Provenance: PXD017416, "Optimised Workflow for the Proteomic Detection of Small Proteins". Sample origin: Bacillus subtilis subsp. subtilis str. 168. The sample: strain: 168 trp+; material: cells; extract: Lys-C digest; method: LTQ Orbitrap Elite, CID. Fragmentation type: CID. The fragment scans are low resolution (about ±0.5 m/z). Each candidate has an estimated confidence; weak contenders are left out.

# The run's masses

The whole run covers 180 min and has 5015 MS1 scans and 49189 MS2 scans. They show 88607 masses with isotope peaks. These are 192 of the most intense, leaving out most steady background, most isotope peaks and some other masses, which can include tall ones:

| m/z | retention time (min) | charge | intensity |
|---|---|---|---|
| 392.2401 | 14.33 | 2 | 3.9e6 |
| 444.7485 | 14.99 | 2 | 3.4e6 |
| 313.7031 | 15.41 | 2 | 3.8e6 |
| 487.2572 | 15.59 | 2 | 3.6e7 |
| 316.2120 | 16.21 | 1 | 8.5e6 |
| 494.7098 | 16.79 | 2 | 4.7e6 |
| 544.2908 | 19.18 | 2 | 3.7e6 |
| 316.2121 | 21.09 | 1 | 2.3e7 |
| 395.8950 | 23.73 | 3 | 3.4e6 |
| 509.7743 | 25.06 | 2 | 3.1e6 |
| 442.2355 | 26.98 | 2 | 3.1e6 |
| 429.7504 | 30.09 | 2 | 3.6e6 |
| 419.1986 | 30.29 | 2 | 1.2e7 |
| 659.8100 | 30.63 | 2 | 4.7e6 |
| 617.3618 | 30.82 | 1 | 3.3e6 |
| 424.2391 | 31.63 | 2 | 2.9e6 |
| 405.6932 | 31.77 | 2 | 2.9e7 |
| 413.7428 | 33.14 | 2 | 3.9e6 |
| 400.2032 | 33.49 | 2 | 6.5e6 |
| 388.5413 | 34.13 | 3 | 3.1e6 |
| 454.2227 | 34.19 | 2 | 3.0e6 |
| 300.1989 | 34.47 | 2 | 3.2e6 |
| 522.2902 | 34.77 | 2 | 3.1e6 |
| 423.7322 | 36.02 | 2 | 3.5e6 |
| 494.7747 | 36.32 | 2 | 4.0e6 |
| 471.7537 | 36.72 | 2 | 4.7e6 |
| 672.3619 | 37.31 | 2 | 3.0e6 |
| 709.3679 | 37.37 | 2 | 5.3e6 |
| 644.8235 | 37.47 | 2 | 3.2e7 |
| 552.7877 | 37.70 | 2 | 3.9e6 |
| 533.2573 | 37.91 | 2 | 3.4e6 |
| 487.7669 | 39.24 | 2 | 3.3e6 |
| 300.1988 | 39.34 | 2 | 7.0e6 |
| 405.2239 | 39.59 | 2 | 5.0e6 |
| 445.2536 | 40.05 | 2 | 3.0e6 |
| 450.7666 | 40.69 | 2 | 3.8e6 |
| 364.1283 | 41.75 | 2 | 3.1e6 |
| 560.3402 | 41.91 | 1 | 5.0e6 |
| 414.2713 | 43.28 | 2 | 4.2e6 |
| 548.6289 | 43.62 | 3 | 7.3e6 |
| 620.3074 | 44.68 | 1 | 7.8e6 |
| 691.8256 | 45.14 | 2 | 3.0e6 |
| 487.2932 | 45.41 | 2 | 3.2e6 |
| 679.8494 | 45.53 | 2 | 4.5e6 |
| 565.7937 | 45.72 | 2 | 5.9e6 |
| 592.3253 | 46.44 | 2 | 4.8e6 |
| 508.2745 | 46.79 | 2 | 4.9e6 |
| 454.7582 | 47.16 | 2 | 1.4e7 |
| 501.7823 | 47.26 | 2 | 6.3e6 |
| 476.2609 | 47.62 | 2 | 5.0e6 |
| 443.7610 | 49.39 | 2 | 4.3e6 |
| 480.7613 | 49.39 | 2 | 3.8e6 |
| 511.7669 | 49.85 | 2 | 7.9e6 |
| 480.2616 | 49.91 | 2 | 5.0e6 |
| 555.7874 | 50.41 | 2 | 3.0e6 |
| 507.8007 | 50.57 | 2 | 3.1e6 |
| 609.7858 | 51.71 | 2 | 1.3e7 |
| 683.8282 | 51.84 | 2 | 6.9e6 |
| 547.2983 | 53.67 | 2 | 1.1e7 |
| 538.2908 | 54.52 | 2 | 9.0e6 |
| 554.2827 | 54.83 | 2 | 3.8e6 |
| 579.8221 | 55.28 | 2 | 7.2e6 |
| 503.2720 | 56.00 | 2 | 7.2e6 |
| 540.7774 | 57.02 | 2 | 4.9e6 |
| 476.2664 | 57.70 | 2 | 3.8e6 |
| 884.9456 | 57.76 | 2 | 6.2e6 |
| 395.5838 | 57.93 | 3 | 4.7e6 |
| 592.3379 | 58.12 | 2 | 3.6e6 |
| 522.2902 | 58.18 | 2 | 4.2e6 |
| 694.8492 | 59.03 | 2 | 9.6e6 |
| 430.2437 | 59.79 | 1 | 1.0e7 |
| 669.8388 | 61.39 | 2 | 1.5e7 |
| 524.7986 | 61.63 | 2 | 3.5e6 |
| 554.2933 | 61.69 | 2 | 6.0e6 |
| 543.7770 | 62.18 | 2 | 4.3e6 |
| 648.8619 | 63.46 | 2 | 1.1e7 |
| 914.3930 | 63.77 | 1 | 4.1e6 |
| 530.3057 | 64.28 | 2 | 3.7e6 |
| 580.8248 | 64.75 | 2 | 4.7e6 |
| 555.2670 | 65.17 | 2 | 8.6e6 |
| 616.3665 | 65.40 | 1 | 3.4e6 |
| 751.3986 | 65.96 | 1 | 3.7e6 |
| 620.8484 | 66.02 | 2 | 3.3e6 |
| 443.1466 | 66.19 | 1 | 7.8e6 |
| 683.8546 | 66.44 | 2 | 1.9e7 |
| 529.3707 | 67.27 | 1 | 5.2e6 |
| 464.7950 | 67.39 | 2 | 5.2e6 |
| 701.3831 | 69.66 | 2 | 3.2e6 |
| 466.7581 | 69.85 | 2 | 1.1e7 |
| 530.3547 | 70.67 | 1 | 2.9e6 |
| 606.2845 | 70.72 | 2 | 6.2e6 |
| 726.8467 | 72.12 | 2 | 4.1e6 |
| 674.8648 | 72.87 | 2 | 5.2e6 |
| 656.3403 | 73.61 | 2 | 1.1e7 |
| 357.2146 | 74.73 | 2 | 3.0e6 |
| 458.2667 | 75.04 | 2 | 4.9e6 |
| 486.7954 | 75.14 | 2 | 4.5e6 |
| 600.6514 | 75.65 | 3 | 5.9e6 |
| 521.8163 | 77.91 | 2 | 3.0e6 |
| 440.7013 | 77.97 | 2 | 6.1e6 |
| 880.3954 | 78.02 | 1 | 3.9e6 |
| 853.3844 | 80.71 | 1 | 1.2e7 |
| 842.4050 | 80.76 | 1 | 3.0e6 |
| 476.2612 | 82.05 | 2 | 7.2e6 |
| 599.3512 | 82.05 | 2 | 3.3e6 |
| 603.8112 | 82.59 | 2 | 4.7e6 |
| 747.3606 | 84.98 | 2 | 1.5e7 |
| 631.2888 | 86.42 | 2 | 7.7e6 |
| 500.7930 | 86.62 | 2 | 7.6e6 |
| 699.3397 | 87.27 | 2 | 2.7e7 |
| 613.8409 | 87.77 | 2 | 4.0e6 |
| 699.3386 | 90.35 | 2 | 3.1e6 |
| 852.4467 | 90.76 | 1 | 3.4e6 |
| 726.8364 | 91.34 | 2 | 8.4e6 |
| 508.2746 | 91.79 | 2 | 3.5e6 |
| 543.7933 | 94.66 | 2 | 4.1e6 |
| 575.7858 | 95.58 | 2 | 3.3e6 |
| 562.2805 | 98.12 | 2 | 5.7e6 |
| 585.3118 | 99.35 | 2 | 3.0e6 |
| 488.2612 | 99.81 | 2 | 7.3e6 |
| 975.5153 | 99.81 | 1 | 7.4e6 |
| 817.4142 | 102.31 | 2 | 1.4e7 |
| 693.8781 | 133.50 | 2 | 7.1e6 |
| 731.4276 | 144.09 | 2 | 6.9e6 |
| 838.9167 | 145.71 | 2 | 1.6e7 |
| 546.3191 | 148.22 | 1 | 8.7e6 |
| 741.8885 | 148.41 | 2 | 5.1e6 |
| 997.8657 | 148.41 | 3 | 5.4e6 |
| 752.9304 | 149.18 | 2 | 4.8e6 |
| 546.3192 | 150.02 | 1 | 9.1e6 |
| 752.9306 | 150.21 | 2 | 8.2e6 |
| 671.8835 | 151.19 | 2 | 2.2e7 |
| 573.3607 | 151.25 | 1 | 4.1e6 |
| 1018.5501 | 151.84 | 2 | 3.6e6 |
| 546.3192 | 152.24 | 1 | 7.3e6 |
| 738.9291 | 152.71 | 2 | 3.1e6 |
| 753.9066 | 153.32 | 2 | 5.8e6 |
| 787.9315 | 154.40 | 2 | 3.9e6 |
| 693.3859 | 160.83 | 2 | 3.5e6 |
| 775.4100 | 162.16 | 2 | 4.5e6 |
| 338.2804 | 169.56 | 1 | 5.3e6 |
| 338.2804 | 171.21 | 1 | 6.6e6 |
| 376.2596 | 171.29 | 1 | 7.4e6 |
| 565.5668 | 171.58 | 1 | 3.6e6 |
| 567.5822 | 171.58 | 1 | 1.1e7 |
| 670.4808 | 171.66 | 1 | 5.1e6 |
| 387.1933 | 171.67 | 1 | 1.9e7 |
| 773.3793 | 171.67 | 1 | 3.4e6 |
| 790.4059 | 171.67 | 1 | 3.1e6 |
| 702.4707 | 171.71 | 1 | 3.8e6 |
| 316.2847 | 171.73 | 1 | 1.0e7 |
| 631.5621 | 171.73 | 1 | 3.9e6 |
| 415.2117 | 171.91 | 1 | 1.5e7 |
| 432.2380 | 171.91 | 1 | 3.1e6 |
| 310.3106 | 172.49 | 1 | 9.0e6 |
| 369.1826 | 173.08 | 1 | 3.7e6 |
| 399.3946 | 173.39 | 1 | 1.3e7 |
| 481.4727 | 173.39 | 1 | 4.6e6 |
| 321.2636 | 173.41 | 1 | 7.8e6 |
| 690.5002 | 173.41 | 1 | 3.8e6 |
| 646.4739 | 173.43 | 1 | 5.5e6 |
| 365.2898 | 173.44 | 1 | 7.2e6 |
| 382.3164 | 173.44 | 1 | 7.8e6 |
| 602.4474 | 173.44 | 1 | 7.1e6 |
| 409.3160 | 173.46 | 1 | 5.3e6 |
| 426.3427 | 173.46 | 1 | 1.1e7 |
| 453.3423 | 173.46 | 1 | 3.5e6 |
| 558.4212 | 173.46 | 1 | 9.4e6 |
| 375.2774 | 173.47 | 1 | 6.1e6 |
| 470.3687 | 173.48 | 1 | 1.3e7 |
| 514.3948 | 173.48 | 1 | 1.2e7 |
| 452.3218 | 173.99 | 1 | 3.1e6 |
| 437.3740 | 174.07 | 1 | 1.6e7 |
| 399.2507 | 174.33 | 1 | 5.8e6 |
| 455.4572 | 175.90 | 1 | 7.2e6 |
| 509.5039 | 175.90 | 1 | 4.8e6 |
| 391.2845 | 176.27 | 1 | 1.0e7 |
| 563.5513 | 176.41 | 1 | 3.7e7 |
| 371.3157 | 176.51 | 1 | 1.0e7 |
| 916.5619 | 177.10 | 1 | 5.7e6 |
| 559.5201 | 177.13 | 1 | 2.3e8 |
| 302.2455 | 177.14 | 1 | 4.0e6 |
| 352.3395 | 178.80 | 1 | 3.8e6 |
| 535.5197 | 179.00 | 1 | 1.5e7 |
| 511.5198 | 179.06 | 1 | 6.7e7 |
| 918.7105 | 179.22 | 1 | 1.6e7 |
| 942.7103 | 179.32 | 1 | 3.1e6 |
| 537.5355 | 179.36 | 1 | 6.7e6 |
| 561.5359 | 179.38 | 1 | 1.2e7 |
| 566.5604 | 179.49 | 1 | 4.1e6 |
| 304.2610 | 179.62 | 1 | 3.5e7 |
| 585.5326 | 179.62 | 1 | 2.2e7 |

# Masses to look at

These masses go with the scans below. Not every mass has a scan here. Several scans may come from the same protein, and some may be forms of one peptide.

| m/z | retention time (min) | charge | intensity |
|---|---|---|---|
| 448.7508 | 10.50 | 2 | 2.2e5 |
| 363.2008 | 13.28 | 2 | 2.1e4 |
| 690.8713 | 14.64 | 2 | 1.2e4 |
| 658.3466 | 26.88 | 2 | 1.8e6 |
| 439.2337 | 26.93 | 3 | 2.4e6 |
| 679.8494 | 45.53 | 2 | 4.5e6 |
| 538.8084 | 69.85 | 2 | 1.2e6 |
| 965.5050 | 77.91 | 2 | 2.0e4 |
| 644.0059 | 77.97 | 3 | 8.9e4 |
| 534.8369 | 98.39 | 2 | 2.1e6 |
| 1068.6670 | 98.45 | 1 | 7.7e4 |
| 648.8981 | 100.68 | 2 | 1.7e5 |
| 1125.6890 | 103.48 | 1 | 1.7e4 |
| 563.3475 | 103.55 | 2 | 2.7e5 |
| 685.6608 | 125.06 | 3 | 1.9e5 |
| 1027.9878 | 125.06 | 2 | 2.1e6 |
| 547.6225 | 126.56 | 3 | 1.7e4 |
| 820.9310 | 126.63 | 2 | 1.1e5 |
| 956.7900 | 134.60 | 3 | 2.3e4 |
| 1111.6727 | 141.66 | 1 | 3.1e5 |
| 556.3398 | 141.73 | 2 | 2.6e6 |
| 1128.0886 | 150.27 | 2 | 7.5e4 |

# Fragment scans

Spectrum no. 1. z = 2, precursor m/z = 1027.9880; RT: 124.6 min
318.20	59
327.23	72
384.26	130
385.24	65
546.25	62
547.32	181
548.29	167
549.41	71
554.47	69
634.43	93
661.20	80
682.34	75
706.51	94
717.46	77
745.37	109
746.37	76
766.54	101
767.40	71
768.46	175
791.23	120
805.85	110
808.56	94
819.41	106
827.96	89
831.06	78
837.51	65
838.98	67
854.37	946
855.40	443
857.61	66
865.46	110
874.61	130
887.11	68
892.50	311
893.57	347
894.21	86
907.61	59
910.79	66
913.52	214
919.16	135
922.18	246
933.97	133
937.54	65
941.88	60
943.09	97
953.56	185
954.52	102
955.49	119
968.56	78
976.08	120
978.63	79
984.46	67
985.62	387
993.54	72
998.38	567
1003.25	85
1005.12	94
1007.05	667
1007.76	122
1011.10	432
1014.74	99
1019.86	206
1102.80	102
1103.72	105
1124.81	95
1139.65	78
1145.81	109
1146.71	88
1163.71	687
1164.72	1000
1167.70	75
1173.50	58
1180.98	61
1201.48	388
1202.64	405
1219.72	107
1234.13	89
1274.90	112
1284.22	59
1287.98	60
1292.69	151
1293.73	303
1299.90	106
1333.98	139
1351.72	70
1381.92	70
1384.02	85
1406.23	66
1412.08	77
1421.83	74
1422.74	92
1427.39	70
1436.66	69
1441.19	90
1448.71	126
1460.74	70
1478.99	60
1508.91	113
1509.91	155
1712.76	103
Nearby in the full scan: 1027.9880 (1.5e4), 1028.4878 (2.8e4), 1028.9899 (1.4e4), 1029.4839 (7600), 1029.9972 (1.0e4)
Annotation:
mz,ion
854.37,y(8)
1163.71,y(11)
855.40,y(8) 13C
1201.48,b(11)
892.50,b(8)
1019.86,precursor-NH3++
953.56,y(9)
547.32,b(5)
1292.69,y(12)
384.26,b(4)
874.61,b(8)-H2O
1508.91,y(14)
745.37,b(7)-H2O
954.52,y(9) 13C
1102.80,b(10)
634.43,b(6)
1421.83,y(13)
327.23,b(3)
1460.74,b(14)
837.51,y(8)-NH3
318.20,y(3)
Top candidate: (carb)-GILGYSEEPLVSGDYNGNK, probable
Source protein: Glyceraldehyde-3-phosphate dehydrogenase 1 (gapA, P09124)

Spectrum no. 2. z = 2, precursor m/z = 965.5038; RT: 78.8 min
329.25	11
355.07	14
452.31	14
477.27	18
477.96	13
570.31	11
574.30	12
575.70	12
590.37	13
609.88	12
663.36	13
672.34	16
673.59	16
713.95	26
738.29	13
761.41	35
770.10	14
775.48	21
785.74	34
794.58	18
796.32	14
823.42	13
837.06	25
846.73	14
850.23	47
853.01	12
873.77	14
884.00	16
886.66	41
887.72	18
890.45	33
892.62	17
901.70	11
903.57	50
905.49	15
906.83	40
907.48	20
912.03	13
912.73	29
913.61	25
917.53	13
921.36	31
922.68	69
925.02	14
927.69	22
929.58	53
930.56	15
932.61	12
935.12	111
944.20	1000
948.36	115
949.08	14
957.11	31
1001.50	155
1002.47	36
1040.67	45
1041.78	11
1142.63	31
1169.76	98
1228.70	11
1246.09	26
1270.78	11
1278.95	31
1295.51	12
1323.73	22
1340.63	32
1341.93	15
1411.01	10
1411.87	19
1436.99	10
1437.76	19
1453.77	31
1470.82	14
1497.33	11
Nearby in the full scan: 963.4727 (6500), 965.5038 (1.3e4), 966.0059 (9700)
Annotation:
mz,ion
1001.50,b(9)
1169.76,b(11)
929.58,y(8)
886.66,b(8)
1002.47,b(9) 13C
761.41,y(6)
1340.63,b(12)
1453.77,b(13)
1323.73,b(12)-NH3
887.72,b(8) 13C
930.56,y(8) 13C
Top candidate: TIEVSAERDPAK(carb)LSWGK, uncertain
Source protein: Glyceraldehyde-3-phosphate dehydrogenase 1 (gapA, P09124), if the peptide is right

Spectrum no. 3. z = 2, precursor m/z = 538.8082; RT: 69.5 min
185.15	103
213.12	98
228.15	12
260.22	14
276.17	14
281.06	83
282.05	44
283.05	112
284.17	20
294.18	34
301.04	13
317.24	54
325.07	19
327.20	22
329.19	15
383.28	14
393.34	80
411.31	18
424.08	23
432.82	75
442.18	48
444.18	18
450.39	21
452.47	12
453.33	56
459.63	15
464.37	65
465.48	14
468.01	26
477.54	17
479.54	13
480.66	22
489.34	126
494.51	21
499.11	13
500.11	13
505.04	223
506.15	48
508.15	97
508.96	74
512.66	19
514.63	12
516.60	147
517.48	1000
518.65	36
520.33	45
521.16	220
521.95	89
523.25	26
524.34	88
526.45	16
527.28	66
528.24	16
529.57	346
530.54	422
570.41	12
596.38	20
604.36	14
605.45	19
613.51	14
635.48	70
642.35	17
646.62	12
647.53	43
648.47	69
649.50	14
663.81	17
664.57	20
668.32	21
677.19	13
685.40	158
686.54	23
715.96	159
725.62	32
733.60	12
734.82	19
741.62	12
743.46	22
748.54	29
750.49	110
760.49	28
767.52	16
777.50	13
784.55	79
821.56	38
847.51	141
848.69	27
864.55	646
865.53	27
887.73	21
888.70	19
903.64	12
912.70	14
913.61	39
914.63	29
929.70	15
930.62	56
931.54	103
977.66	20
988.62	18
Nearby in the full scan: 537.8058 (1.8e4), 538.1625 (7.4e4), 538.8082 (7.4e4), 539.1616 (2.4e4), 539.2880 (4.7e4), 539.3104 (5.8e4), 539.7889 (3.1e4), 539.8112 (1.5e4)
Annotation:
mz,ion
864.55,y(7)
529.57,precursor-H2O++
847.51,y(7)-NH3
489.34,y(8)++
750.49,y(6)
185.15,a(2)
213.12,b(2)
432.82,y(7)++
635.48,y(5)
464.37,y(4)
930.62,b(8)
317.24,y(3)
442.18,b(4)
913.61,b(8)-NH3
914.63,b(8)-NH3 13C
760.49,b(6)
848.69,y(7)-NH3 13C
865.53,y(7) 13C
327.20,b(3)
743.46,b(6)-NH3
596.38,b(5)-NH3
465.48,y(4) 13C
Top candidate: VLNDK(carb)FGIK, probable
Source protein: Glyceraldehyde-3-phosphate dehydrogenase 1 (gapA, P09124)

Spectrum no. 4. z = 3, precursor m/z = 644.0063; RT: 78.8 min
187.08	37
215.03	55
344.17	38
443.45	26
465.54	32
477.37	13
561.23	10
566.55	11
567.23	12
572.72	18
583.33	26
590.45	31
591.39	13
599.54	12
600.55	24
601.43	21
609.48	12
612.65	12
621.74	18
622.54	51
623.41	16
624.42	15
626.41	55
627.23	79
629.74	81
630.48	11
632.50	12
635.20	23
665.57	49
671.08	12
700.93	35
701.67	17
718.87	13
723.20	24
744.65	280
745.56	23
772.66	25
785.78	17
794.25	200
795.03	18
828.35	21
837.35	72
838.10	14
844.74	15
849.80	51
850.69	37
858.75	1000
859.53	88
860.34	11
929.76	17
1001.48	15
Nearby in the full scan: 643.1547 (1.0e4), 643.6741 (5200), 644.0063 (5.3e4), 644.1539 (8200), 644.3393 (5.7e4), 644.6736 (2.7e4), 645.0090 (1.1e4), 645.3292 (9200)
Annotation:
mz,ion
858.75,y(15)++
744.65,y(13)++
794.25,y(14)++
215.03,b(2)
665.57,y(11)++
344.17,b(3)
700.93,y(12)++
465.54,y(8)++
590.45,y(5)
583.33,b(6)-H2O
443.45,b(4)
591.39,y(5) 13C
Top candidate: TIEVSAERDPAK(carb)LSWGK, favoured
Source protein: Glyceraldehyde-3-phosphate dehydrogenase 1 (gapA, P09124), if the peptide is right

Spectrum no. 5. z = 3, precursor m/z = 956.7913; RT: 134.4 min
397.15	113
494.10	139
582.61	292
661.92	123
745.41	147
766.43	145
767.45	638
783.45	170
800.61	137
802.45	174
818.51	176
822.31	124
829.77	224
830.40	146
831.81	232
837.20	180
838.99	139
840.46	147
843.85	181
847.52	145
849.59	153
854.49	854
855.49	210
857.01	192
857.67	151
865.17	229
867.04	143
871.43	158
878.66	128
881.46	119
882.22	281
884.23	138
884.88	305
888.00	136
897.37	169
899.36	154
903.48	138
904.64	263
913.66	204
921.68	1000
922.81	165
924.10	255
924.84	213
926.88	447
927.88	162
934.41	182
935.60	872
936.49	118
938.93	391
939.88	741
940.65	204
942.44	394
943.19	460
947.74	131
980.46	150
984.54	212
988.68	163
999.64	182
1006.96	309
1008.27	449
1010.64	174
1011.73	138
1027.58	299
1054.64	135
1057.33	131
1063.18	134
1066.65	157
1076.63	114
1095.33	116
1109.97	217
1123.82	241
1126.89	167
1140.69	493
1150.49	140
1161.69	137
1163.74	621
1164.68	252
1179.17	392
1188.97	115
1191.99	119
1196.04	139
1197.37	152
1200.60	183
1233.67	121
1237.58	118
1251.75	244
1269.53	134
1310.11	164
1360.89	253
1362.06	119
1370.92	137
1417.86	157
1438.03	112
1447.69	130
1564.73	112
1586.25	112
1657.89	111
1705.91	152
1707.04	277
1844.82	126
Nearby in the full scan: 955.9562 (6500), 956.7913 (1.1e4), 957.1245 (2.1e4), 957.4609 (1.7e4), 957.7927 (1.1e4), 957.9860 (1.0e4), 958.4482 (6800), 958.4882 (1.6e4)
Annotation:
mz,ion
921.68,y(17)++
854.49,y(8)
767.45,y(7)
1163.74,y(11)
1140.69,b(11)
1008.27,b(19)++
1006.96,y(19)++
1027.58,b(10)
582.61,y(11)++
1164.68,y(11) 13C
865.17,y(16)++
855.49,y(8) 13C
1066.65,y(10)
1705.91,b(16)
840.46,b(8)-NH3
Top candidate: EAAEGDLK(carb)GILGYSEEPLVSGDYNGNK, outside chance; (carb)-EAAEGDLKGILGYSEEPLVSGDYNGNK, outside chance
These differ only in where the modification sits.
Source protein: Glyceraldehyde-3-phosphate dehydrogenase 1 (gapA, P09124), if the peptide is right

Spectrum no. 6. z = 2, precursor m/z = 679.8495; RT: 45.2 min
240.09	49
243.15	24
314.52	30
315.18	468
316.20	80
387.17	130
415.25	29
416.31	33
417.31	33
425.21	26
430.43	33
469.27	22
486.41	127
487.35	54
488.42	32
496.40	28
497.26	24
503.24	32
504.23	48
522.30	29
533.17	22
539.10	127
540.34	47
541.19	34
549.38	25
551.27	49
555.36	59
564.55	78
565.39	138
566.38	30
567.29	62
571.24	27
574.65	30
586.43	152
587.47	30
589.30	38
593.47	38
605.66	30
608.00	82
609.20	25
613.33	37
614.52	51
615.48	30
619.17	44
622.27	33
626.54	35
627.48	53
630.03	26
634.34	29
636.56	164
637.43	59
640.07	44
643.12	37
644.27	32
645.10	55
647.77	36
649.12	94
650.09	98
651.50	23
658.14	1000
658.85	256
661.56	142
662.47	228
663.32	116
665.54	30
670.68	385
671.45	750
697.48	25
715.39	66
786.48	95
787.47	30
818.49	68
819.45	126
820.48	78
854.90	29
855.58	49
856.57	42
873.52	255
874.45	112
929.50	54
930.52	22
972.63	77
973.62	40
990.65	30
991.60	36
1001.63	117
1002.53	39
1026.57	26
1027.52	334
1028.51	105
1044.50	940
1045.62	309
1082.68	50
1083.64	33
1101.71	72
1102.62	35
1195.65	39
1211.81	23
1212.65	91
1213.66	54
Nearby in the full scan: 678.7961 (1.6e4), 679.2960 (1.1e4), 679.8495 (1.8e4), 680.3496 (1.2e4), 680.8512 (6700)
Annotation:
mz,ion
1044.50,b(9)
315.18,y(3)
670.68,precursor-H2O++
1027.52,b(9)-NH3
1045.62,b(9) 13C
873.52,y(8)
586.43,y(5)
387.17,b(3)
486.41,b(4)
874.45,y(8) 13C
1028.51,b(9)-NH3 13C
786.48,y(7)
1212.65,b(11)
608.00,y(11)++
972.63,y(9)
1101.71,y(10)
715.39,y(6)
555.36,b(5)-H2O
929.50,b(8)
487.35,b(4) 13C
1213.66,b(11) 13C
240.09,b(2)-H2O
855.58,y(8)-H2O
973.62,y(9) 13C
1195.65,b(11)-NH3
1102.62,y(10) 13C
430.43,y(4)
787.47,y(7) 13C
587.47,y(5) 13C
1026.57,b(9)-H2O
697.48,y(6)-H2O
930.52,b(8) 13C
Top candidate: (carb)-TIEVSAERDPAK, probable
Source protein: Glyceraldehyde-3-phosphate dehydrogenase 1 (gapA, P09124)

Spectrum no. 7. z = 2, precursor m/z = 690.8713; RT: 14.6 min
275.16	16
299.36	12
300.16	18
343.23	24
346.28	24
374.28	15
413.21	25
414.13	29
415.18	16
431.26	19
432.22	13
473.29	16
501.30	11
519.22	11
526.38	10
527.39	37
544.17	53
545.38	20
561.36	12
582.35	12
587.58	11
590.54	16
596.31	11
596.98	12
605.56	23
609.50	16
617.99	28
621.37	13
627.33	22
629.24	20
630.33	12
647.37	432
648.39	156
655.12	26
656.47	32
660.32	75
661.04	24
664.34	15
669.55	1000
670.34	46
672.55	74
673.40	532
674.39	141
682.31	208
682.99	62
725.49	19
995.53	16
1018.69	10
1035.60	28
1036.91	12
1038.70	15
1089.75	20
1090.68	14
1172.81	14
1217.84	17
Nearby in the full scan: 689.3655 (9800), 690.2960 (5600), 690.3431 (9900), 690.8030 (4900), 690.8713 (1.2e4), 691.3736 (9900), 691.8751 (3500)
Annotation:
mz,ion
656.47,b(6)
414.13,b(4)
617.99,b(12)++
1035.60,b(9)
343.23,b(3)
346.28,y(4)
Top candidate: RADAAK(carb)HLEAGAK, outside chance
Source protein: Glyceraldehyde-3-phosphate dehydrogenase 1 (gapA, P09124), if the peptide is right

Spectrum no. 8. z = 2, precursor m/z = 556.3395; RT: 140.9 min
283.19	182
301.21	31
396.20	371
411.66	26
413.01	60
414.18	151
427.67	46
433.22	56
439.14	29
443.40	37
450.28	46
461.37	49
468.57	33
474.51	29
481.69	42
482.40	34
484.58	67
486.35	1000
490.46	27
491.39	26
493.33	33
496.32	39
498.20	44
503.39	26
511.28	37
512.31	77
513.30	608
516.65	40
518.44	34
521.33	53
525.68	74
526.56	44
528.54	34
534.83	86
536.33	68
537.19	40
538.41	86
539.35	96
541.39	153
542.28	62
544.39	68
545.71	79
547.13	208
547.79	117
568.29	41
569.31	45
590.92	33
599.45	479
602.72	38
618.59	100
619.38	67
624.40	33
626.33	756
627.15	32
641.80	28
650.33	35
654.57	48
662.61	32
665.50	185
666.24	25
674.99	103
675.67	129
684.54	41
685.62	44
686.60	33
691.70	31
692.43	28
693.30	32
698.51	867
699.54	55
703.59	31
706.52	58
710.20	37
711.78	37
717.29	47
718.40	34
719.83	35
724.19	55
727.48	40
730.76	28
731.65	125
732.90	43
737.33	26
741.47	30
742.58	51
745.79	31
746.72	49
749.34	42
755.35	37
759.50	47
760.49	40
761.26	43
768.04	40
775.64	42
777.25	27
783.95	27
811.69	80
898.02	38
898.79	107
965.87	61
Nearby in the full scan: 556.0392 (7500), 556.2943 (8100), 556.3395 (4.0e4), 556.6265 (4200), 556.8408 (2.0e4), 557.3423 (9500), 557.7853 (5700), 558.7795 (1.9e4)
Annotation:
mz,ion
486.35,y(4)
698.51,y(6)
626.33,b(6)
513.30,b(5)
599.45,y(5)
396.20,b(4)-H2O
283.19,b(3)-H2O
414.18,b(4)
898.79,y(8)
699.54,y(6) 13C
627.15,b(6) 13C
301.21,b(3)
Top candidate: (carb)-AVSLVLPELK, probable
Source protein: Glyceraldehyde-3-phosphate dehydrogenase 1 (gapA, P09124)

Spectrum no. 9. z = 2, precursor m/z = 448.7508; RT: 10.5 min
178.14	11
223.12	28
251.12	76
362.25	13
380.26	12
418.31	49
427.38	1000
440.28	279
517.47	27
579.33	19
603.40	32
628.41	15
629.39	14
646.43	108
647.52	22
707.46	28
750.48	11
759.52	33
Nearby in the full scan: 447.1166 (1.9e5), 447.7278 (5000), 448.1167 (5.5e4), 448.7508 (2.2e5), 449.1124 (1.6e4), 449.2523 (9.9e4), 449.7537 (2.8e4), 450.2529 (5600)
Annotation:
mz,ion
646.43,y(6)
251.12,b(2)
759.52,y(7)
223.12,a(2)
517.47,y(5)
647.52,y(6) 13C
579.33,b(6)
628.41,y(6)-H2O
362.25,b(3)-H2O
380.26,b(3)
750.48,b(7)
Top candidate: HLEAGAK(carb)K, uncertain; HIEAGAK(carb)K, uncertain
These differ only by I and L, which have the same mass.
Source protein: Glyceraldehyde-3-phosphate dehydrogenase 1 (gapA, P09124) (or a close relative)

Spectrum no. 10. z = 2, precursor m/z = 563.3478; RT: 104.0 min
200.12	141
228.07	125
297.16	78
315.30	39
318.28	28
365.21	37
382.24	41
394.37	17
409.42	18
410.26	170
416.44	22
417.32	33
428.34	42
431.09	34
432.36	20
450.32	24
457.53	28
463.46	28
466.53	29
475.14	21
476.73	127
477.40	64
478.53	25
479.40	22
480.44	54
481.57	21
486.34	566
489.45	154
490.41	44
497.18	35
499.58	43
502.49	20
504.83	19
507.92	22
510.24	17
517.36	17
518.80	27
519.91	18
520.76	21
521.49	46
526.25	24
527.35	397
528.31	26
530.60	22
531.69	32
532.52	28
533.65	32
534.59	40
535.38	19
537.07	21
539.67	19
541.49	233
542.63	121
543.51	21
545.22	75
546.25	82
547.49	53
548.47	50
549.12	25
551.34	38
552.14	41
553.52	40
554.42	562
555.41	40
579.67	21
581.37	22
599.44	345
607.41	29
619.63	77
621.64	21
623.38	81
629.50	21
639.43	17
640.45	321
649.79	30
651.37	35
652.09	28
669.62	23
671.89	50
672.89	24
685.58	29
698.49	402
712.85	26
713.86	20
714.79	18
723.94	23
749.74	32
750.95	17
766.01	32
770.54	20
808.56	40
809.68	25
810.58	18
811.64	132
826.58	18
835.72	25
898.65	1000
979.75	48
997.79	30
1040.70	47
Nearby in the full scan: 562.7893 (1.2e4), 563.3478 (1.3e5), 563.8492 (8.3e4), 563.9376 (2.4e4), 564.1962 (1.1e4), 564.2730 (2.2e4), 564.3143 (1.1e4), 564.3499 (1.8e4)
Compared with scan 8, the neutral mass is about 14.02 Da heavier. The peaks in common include that scan's y(4), y(5), y(6) and y(8). Moved by the same mass: scan 8's b(3) to 315.30, b(4) to 428.34, b(5) to 527.35, b(6) to 640.45.
Annotation:
mz,ion
898.65,y(8)
486.34,y(4)
554.42,precursor-H2O++
698.49,y(6)
527.35,b(5)
599.44,y(5)
640.45,b(6)
410.26,b(4)-H2O
200.12,a(2)
811.64,y(7)
228.07,b(2)
623.38,b(6)-NH3
297.16,b(3)-H2O
428.34,b(4)
315.30,b(3)
528.31,b(5) 13C
581.37,y(5)-H2O
Top candidate: (cam)-AVSLVLPELK, probable
Source protein: Glyceraldehyde-3-phosphate dehydrogenase 1 (gapA, P09124)

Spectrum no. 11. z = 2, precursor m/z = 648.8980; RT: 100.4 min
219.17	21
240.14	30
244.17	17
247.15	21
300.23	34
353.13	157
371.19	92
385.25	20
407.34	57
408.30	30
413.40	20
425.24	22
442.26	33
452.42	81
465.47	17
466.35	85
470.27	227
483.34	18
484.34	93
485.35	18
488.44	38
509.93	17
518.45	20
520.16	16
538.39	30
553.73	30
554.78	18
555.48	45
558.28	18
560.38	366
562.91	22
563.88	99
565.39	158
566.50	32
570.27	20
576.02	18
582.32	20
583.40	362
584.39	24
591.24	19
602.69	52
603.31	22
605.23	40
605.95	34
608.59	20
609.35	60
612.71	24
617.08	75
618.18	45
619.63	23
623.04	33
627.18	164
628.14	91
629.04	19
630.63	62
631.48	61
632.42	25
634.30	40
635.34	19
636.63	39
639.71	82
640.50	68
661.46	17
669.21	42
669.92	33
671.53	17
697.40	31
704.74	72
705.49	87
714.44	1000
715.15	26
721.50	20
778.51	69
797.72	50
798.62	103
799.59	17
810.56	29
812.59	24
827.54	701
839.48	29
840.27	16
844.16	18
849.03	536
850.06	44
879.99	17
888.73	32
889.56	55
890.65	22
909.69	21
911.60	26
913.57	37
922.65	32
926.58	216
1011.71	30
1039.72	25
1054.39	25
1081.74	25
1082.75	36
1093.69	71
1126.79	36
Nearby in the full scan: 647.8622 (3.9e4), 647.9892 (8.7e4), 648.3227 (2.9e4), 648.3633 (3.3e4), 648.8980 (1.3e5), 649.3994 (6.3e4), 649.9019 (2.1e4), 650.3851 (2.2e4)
Annotation:
mz,ion
714.44,y(6)
827.54,y(7)
583.40,b(6)
470.27,b(5)
926.58,y(8)
565.39,b(6)-H2O
353.13,b(4)-H2O
563.88,y(10)++
371.19,b(4)
639.71,precursor-H2O++
452.42,b(5)-H2O
1093.69,b(10)
488.44,y(4)
1126.79,y(10)
442.26,a(5)
566.50,b(6)-H2O 13C
922.65,b(9)
697.40,y(6)-NH3
240.14,b(3)-H2O
810.56,y(7)-NH3
1039.72,y(9)
584.39,b(6) 13C
Top candidate: AVSLVLPELK(carb)GK, favoured; AVSLVLPELKGK(carb), outside chance
These differ only in where the modification sits.
Source protein: Glyceraldehyde-3-phosphate dehydrogenase 1 (gapA, P09124)

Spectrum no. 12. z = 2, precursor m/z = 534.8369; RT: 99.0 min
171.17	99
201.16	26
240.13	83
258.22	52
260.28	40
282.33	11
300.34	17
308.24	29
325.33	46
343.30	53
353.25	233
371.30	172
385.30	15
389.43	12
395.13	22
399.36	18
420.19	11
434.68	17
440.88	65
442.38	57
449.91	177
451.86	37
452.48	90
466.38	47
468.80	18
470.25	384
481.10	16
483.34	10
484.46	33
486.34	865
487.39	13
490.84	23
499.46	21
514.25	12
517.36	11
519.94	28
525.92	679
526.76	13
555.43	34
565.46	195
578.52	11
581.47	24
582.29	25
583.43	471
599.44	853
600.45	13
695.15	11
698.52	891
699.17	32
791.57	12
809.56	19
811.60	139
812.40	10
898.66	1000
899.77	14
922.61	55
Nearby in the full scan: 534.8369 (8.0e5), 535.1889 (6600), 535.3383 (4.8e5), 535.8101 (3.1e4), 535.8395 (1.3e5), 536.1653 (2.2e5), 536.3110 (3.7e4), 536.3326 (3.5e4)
Relative to scan 10, the neutral mass is about 57.02 Da lighter. Shared peaks include scan 10's y(4), y(5), y(6), y(7) and y(8). Shifted by that mass: that scan's b(2) to 171.17, b(3) to 258.22, b(4) to 371.30, b(5) to 470.25, b(6) to 583.43.
Annotation:
mz,ion
898.66,y(8)
698.52,y(6)
486.34,y(4)
599.44,y(5)
525.92,precursor-H2O++
583.43,b(6)
470.25,b(5)
353.25,b(4)-H2O
565.46,b(6)-H2O
449.91,y(8)++
371.30,b(4)
811.60,y(7)
171.17,b(2)
452.48,b(5)-H2O
240.13,b(3)-H2O
440.88,y(8)-H2O++
442.38,a(5)
922.61,b(9)
343.30,a(4)
258.22,b(3)
260.28,y(2)
555.43,a(6)
581.47,y(5)-H2O
499.46,y(9)++
809.56,b(8)
899.77,y(8) 13C
600.45,y(5) 13C
487.39,y(4) 13C
812.40,y(7) 13C
Top candidate: AVSLVLPELK, secure
Source protein: Glyceraldehyde-3-phosphate dehydrogenase 1 (gapA, P09124)

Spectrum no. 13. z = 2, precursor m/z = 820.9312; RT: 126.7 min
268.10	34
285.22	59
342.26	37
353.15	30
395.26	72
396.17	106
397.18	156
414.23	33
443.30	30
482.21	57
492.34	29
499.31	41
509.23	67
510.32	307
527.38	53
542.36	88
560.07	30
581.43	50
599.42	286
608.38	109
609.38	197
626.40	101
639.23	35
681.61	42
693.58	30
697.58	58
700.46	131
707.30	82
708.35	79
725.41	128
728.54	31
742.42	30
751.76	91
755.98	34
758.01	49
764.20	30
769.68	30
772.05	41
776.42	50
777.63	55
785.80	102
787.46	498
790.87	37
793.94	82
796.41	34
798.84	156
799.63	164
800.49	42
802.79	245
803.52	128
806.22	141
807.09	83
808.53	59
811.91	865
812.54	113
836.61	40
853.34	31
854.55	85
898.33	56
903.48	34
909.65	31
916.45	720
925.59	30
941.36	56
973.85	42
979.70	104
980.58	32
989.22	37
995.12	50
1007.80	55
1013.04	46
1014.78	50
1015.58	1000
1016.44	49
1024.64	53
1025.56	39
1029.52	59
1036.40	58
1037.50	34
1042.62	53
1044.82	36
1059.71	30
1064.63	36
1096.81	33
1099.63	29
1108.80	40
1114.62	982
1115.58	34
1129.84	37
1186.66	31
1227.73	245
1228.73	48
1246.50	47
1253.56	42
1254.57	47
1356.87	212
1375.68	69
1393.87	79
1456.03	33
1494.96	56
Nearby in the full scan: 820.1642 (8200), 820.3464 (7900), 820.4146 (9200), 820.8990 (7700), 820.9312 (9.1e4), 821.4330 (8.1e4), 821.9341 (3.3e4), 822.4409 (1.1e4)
Annotation:
mz,ion
1015.58,y(9)
1114.62,y(10)
811.91,precursor-H2O++
916.45,y(8)
787.46,y(7)
510.32,b(5)-NH3
599.42,y(5)
1227.73,y(11)
1356.87,y(12)
609.38,b(6)-NH3
397.18,b(4)-NH3
700.46,y(6)
725.41,b(7)
608.38,b(6)-H2O
396.17,b(4)-H2O
626.40,b(6)
542.36,y(4)
854.55,b(8)
1393.87,b(13)
395.26,y(3)
1375.68,b(13)-H2O
509.23,b(5)-H2O
285.22,b(3)
527.38,b(5)
1042.62,b(10)
1024.64,b(10)-H2O
581.43,y(5)-H2O
1016.44,y(9) 13C
836.61,b(8)-H2O
1115.58,y(10) 13C
268.10,b(3)-NH3
414.23,b(4)
1099.63,b(11)
Top candidate: QGVEIVVESTGFFTK, secure
Source protein: Glyceraldehyde-3-phosphate dehydrogenase 1 (gapA, P09124)

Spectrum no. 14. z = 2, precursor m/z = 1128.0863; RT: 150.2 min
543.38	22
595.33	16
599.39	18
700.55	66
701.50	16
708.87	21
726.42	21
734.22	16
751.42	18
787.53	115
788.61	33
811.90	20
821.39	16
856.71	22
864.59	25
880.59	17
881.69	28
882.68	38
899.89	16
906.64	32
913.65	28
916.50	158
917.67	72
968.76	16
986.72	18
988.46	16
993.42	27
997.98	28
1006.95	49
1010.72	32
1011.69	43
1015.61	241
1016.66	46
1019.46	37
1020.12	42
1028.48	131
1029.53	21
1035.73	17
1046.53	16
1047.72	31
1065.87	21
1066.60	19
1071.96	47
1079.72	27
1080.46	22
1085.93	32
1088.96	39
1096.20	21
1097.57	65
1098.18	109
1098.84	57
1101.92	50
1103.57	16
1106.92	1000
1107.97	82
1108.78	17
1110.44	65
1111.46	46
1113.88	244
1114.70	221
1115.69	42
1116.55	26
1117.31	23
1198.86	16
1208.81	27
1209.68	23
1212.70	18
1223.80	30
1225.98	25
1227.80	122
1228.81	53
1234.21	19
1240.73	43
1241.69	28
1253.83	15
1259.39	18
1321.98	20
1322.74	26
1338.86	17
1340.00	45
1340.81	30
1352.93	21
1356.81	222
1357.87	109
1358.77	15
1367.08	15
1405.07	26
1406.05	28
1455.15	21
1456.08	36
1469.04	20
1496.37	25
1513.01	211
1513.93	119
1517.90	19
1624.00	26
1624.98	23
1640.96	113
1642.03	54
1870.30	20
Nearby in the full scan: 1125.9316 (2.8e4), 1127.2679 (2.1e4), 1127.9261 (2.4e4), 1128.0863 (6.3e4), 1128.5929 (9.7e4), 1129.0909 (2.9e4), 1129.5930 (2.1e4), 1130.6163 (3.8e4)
Relative to scan 13, this peptide measures about 614.31 Da heavier. The peaks in common include that scan's y(5), y(6), y(7), y(8), y(9), y(10), y(11) and y(12). Shifted by that mass: that scan's b(4) to 1028.48 (b(9) here), b(6) to 1240.73 (b(11) here).
Annotation:
mz,ion
1015.61,y(9)
1356.81,y(12)
1114.70,y(10)
1513.01,y(14)
916.50,y(8)
1028.48,b(9)
1227.80,y(11)
1513.93,y(14) 13C
787.53,y(7)
1640.96,y(15)
1357.87,y(12) 13C
917.67,y(8) 13C
700.55,y(6)
1097.57,y(10)-NH3
1642.03,y(15) 13C
1228.81,y(11) 13C
1016.66,y(9) 13C
1011.69,b(9)-NH3
1240.73,b(11)
1115.69,y(10) 13C
882.68,b(8)-NH3
788.61,y(7) 13C
1010.72,b(9)-H2O
1223.80,b(11)-NH3
881.69,b(8)-H2O
913.65,y(17)++
1241.69,b(11) 13C
1322.74,b(12)-NH3
1624.00,y(15)-NH3
1624.98,y(15)-NH3 13C
726.42,b(6)-NH3
1029.53,b(9) 13C
1321.98,b(12)-H2O
599.39,y(5)
701.50,y(6) 13C
Top candidate: (carb)-LSWGKQGVEIVVESTGFFTK, favoured; LSWGK(carb)QGVEIVVESTGFFTK, outside chance
These differ only in where the modification sits.
Source protein: Glyceraldehyde-3-phosphate dehydrogenase 1 (gapA, P09124)

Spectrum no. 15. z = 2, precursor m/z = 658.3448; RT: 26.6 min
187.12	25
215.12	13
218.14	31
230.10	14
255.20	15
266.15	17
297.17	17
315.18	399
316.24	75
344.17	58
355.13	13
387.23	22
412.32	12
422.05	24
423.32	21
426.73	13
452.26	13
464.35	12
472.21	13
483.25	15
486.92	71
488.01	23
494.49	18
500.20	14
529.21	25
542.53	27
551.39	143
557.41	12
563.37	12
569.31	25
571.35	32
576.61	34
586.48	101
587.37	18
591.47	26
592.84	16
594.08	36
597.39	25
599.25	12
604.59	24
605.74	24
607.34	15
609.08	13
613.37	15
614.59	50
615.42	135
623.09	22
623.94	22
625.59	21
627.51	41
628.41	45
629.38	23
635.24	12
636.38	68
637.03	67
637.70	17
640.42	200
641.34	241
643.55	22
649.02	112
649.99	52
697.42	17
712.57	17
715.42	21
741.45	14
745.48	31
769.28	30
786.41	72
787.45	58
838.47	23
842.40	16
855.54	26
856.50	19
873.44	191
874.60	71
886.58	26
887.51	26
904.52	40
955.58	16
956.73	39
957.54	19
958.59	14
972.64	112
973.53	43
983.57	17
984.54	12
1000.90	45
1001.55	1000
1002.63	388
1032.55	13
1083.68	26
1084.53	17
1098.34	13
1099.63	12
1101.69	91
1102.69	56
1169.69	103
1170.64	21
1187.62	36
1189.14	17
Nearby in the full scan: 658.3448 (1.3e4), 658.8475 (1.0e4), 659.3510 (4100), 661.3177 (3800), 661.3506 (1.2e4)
Compared with scan 6, the neutral mass is about 43.01 Da lighter. The peaks in common include scan 6's y(3), y(5), y(6), y(7), y(8), y(9) and y(10). Shifted by that mass: scan 6's b(3) to 344.17, b(8) to 886.58, b(9) to 1001.55, b(11) to 1169.69.
Annotation:
mz,ion
1001.55,b(9)
315.18,y(3)
1002.63,b(9) 13C
873.44,y(8)
551.39,y(10)++
972.64,y(9)
1169.69,b(11)
586.48,y(5)
1101.69,y(10)
786.41,y(7)
486.92,y(9)++
874.60,y(8) 13C
344.17,b(3)
1102.69,y(10) 13C
218.14,y(2)
855.54,y(8)-H2O
886.58,b(8)
1083.68,y(10)-H2O
569.31,y(5)-NH3
187.12,a(2)
715.42,y(6)
1170.64,b(11) 13C
587.37,y(5) 13C
Top candidate: TIEVSAERDPAK, secure
Source protein: Glyceraldehyde-3-phosphate dehydrogenase 1 (gapA, P09124)

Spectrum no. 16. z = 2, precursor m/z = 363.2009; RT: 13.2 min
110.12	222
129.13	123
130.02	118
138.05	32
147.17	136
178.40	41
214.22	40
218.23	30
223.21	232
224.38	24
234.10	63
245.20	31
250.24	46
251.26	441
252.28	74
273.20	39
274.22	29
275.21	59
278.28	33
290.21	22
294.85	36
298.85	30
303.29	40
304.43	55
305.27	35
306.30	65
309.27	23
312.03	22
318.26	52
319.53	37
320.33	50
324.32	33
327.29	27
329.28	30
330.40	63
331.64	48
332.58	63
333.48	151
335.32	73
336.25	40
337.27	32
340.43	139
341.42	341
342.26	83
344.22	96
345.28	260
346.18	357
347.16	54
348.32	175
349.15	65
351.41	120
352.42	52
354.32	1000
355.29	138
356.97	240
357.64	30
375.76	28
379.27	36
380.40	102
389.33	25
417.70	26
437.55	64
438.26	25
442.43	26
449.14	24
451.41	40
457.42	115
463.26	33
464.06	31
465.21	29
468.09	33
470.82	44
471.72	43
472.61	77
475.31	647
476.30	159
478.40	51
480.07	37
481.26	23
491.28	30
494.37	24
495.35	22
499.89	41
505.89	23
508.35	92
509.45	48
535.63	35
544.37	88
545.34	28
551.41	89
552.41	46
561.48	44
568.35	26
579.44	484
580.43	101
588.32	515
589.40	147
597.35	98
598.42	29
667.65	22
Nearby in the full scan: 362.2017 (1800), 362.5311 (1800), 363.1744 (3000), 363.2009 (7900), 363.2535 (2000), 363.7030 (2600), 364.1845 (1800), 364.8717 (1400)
Annotation:
mz,ion
354.32,precursor-H2O++
475.31,y(5)
588.32,y(6)
579.44,b(6)
251.26,b(2)
346.18,y(4)
223.21,a(2)
476.30,y(5) 13C
589.40,y(6) 13C
147.17,y(1)
129.13,y(1)-H2O
380.40,b(3)
580.43,b(6) 13C
508.35,b(5)
275.21,y(3)
218.23,y(2)
Top candidate: HLEAGAK, uncertain; HIEAGAK, uncertain
These differ only by I and L, which have the same mass.
Source protein: Glyceraldehyde-3-phosphate dehydrogenase 1 (gapA, P09124) (or a close relative)

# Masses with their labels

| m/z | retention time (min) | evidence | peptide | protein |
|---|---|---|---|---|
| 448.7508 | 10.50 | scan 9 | HLEAGAK(carb)K (I or L uncertain) | gapA (or a close relative) |
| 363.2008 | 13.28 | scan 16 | HLEAGAK (I or L uncertain) | gapA (or a close relative) |
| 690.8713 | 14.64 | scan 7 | RADAAK(carb)HLEAGAK (only a guess) | gapA, if the peptide is right |
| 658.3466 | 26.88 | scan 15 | TIEVSAERDPAK | gapA |
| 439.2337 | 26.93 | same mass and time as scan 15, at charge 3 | TIEVSAERDPAK | gapA |
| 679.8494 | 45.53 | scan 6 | (carb)-TIEVSAERDPAK | gapA |
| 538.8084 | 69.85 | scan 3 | VLNDK(carb)FGIK | gapA |
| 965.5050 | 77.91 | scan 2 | TIEVSAERDPAK(carb)LSWGK (only a guess) | gapA, if the peptide is right |
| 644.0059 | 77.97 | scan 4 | TIEVSAERDPAK(carb)LSWGK (uncertain) | gapA, if the peptide is right |
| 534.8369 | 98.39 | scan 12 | AVSLVLPELK | gapA |
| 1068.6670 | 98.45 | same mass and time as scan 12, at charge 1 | AVSLVLPELK | gapA |
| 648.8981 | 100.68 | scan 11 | AVSLVLPELK(carb)GK (site uncertain) | gapA |
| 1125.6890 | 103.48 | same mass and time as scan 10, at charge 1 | (cam)-AVSLVLPELK | gapA |
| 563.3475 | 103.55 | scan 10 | (cam)-AVSLVLPELK | gapA |
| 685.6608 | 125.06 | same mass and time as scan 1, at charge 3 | (carb)-GILGYSEEPLVSGDYNGNK | gapA |
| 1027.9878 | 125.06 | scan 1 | (carb)-GILGYSEEPLVSGDYNGNK | gapA |
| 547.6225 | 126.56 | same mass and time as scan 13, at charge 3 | QGVEIVVESTGFFTK | gapA |
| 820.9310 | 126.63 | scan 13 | QGVEIVVESTGFFTK | gapA |
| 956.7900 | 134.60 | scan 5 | EAAEGDLK(carb)GILGYSEEPLVSGDYNGNK (only a guess) | gapA, if the peptide is right |
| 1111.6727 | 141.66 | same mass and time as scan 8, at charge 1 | (carb)-AVSLVLPELK | gapA |
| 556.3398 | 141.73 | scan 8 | (carb)-AVSLVLPELK | gapA |
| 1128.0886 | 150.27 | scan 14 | (carb)-LSWGKQGVEIVVESTGFFTK (site uncertain) | gapA |

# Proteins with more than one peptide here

- Scans 1, 3, 6, 8, 9, 10, 11, 12, 13, 14, 15 and 16: 9 peptides of Glyceraldehyde-3-phosphate dehydrogenase 1 (gapA, P09124). These scans cover residues 71-102, 109-116, 163-171, 215-226 and 271-289 of its 335 residues. 2 of the peptides could also come from a close relative. Scans 2, 4, 5 and 7 may belong here too.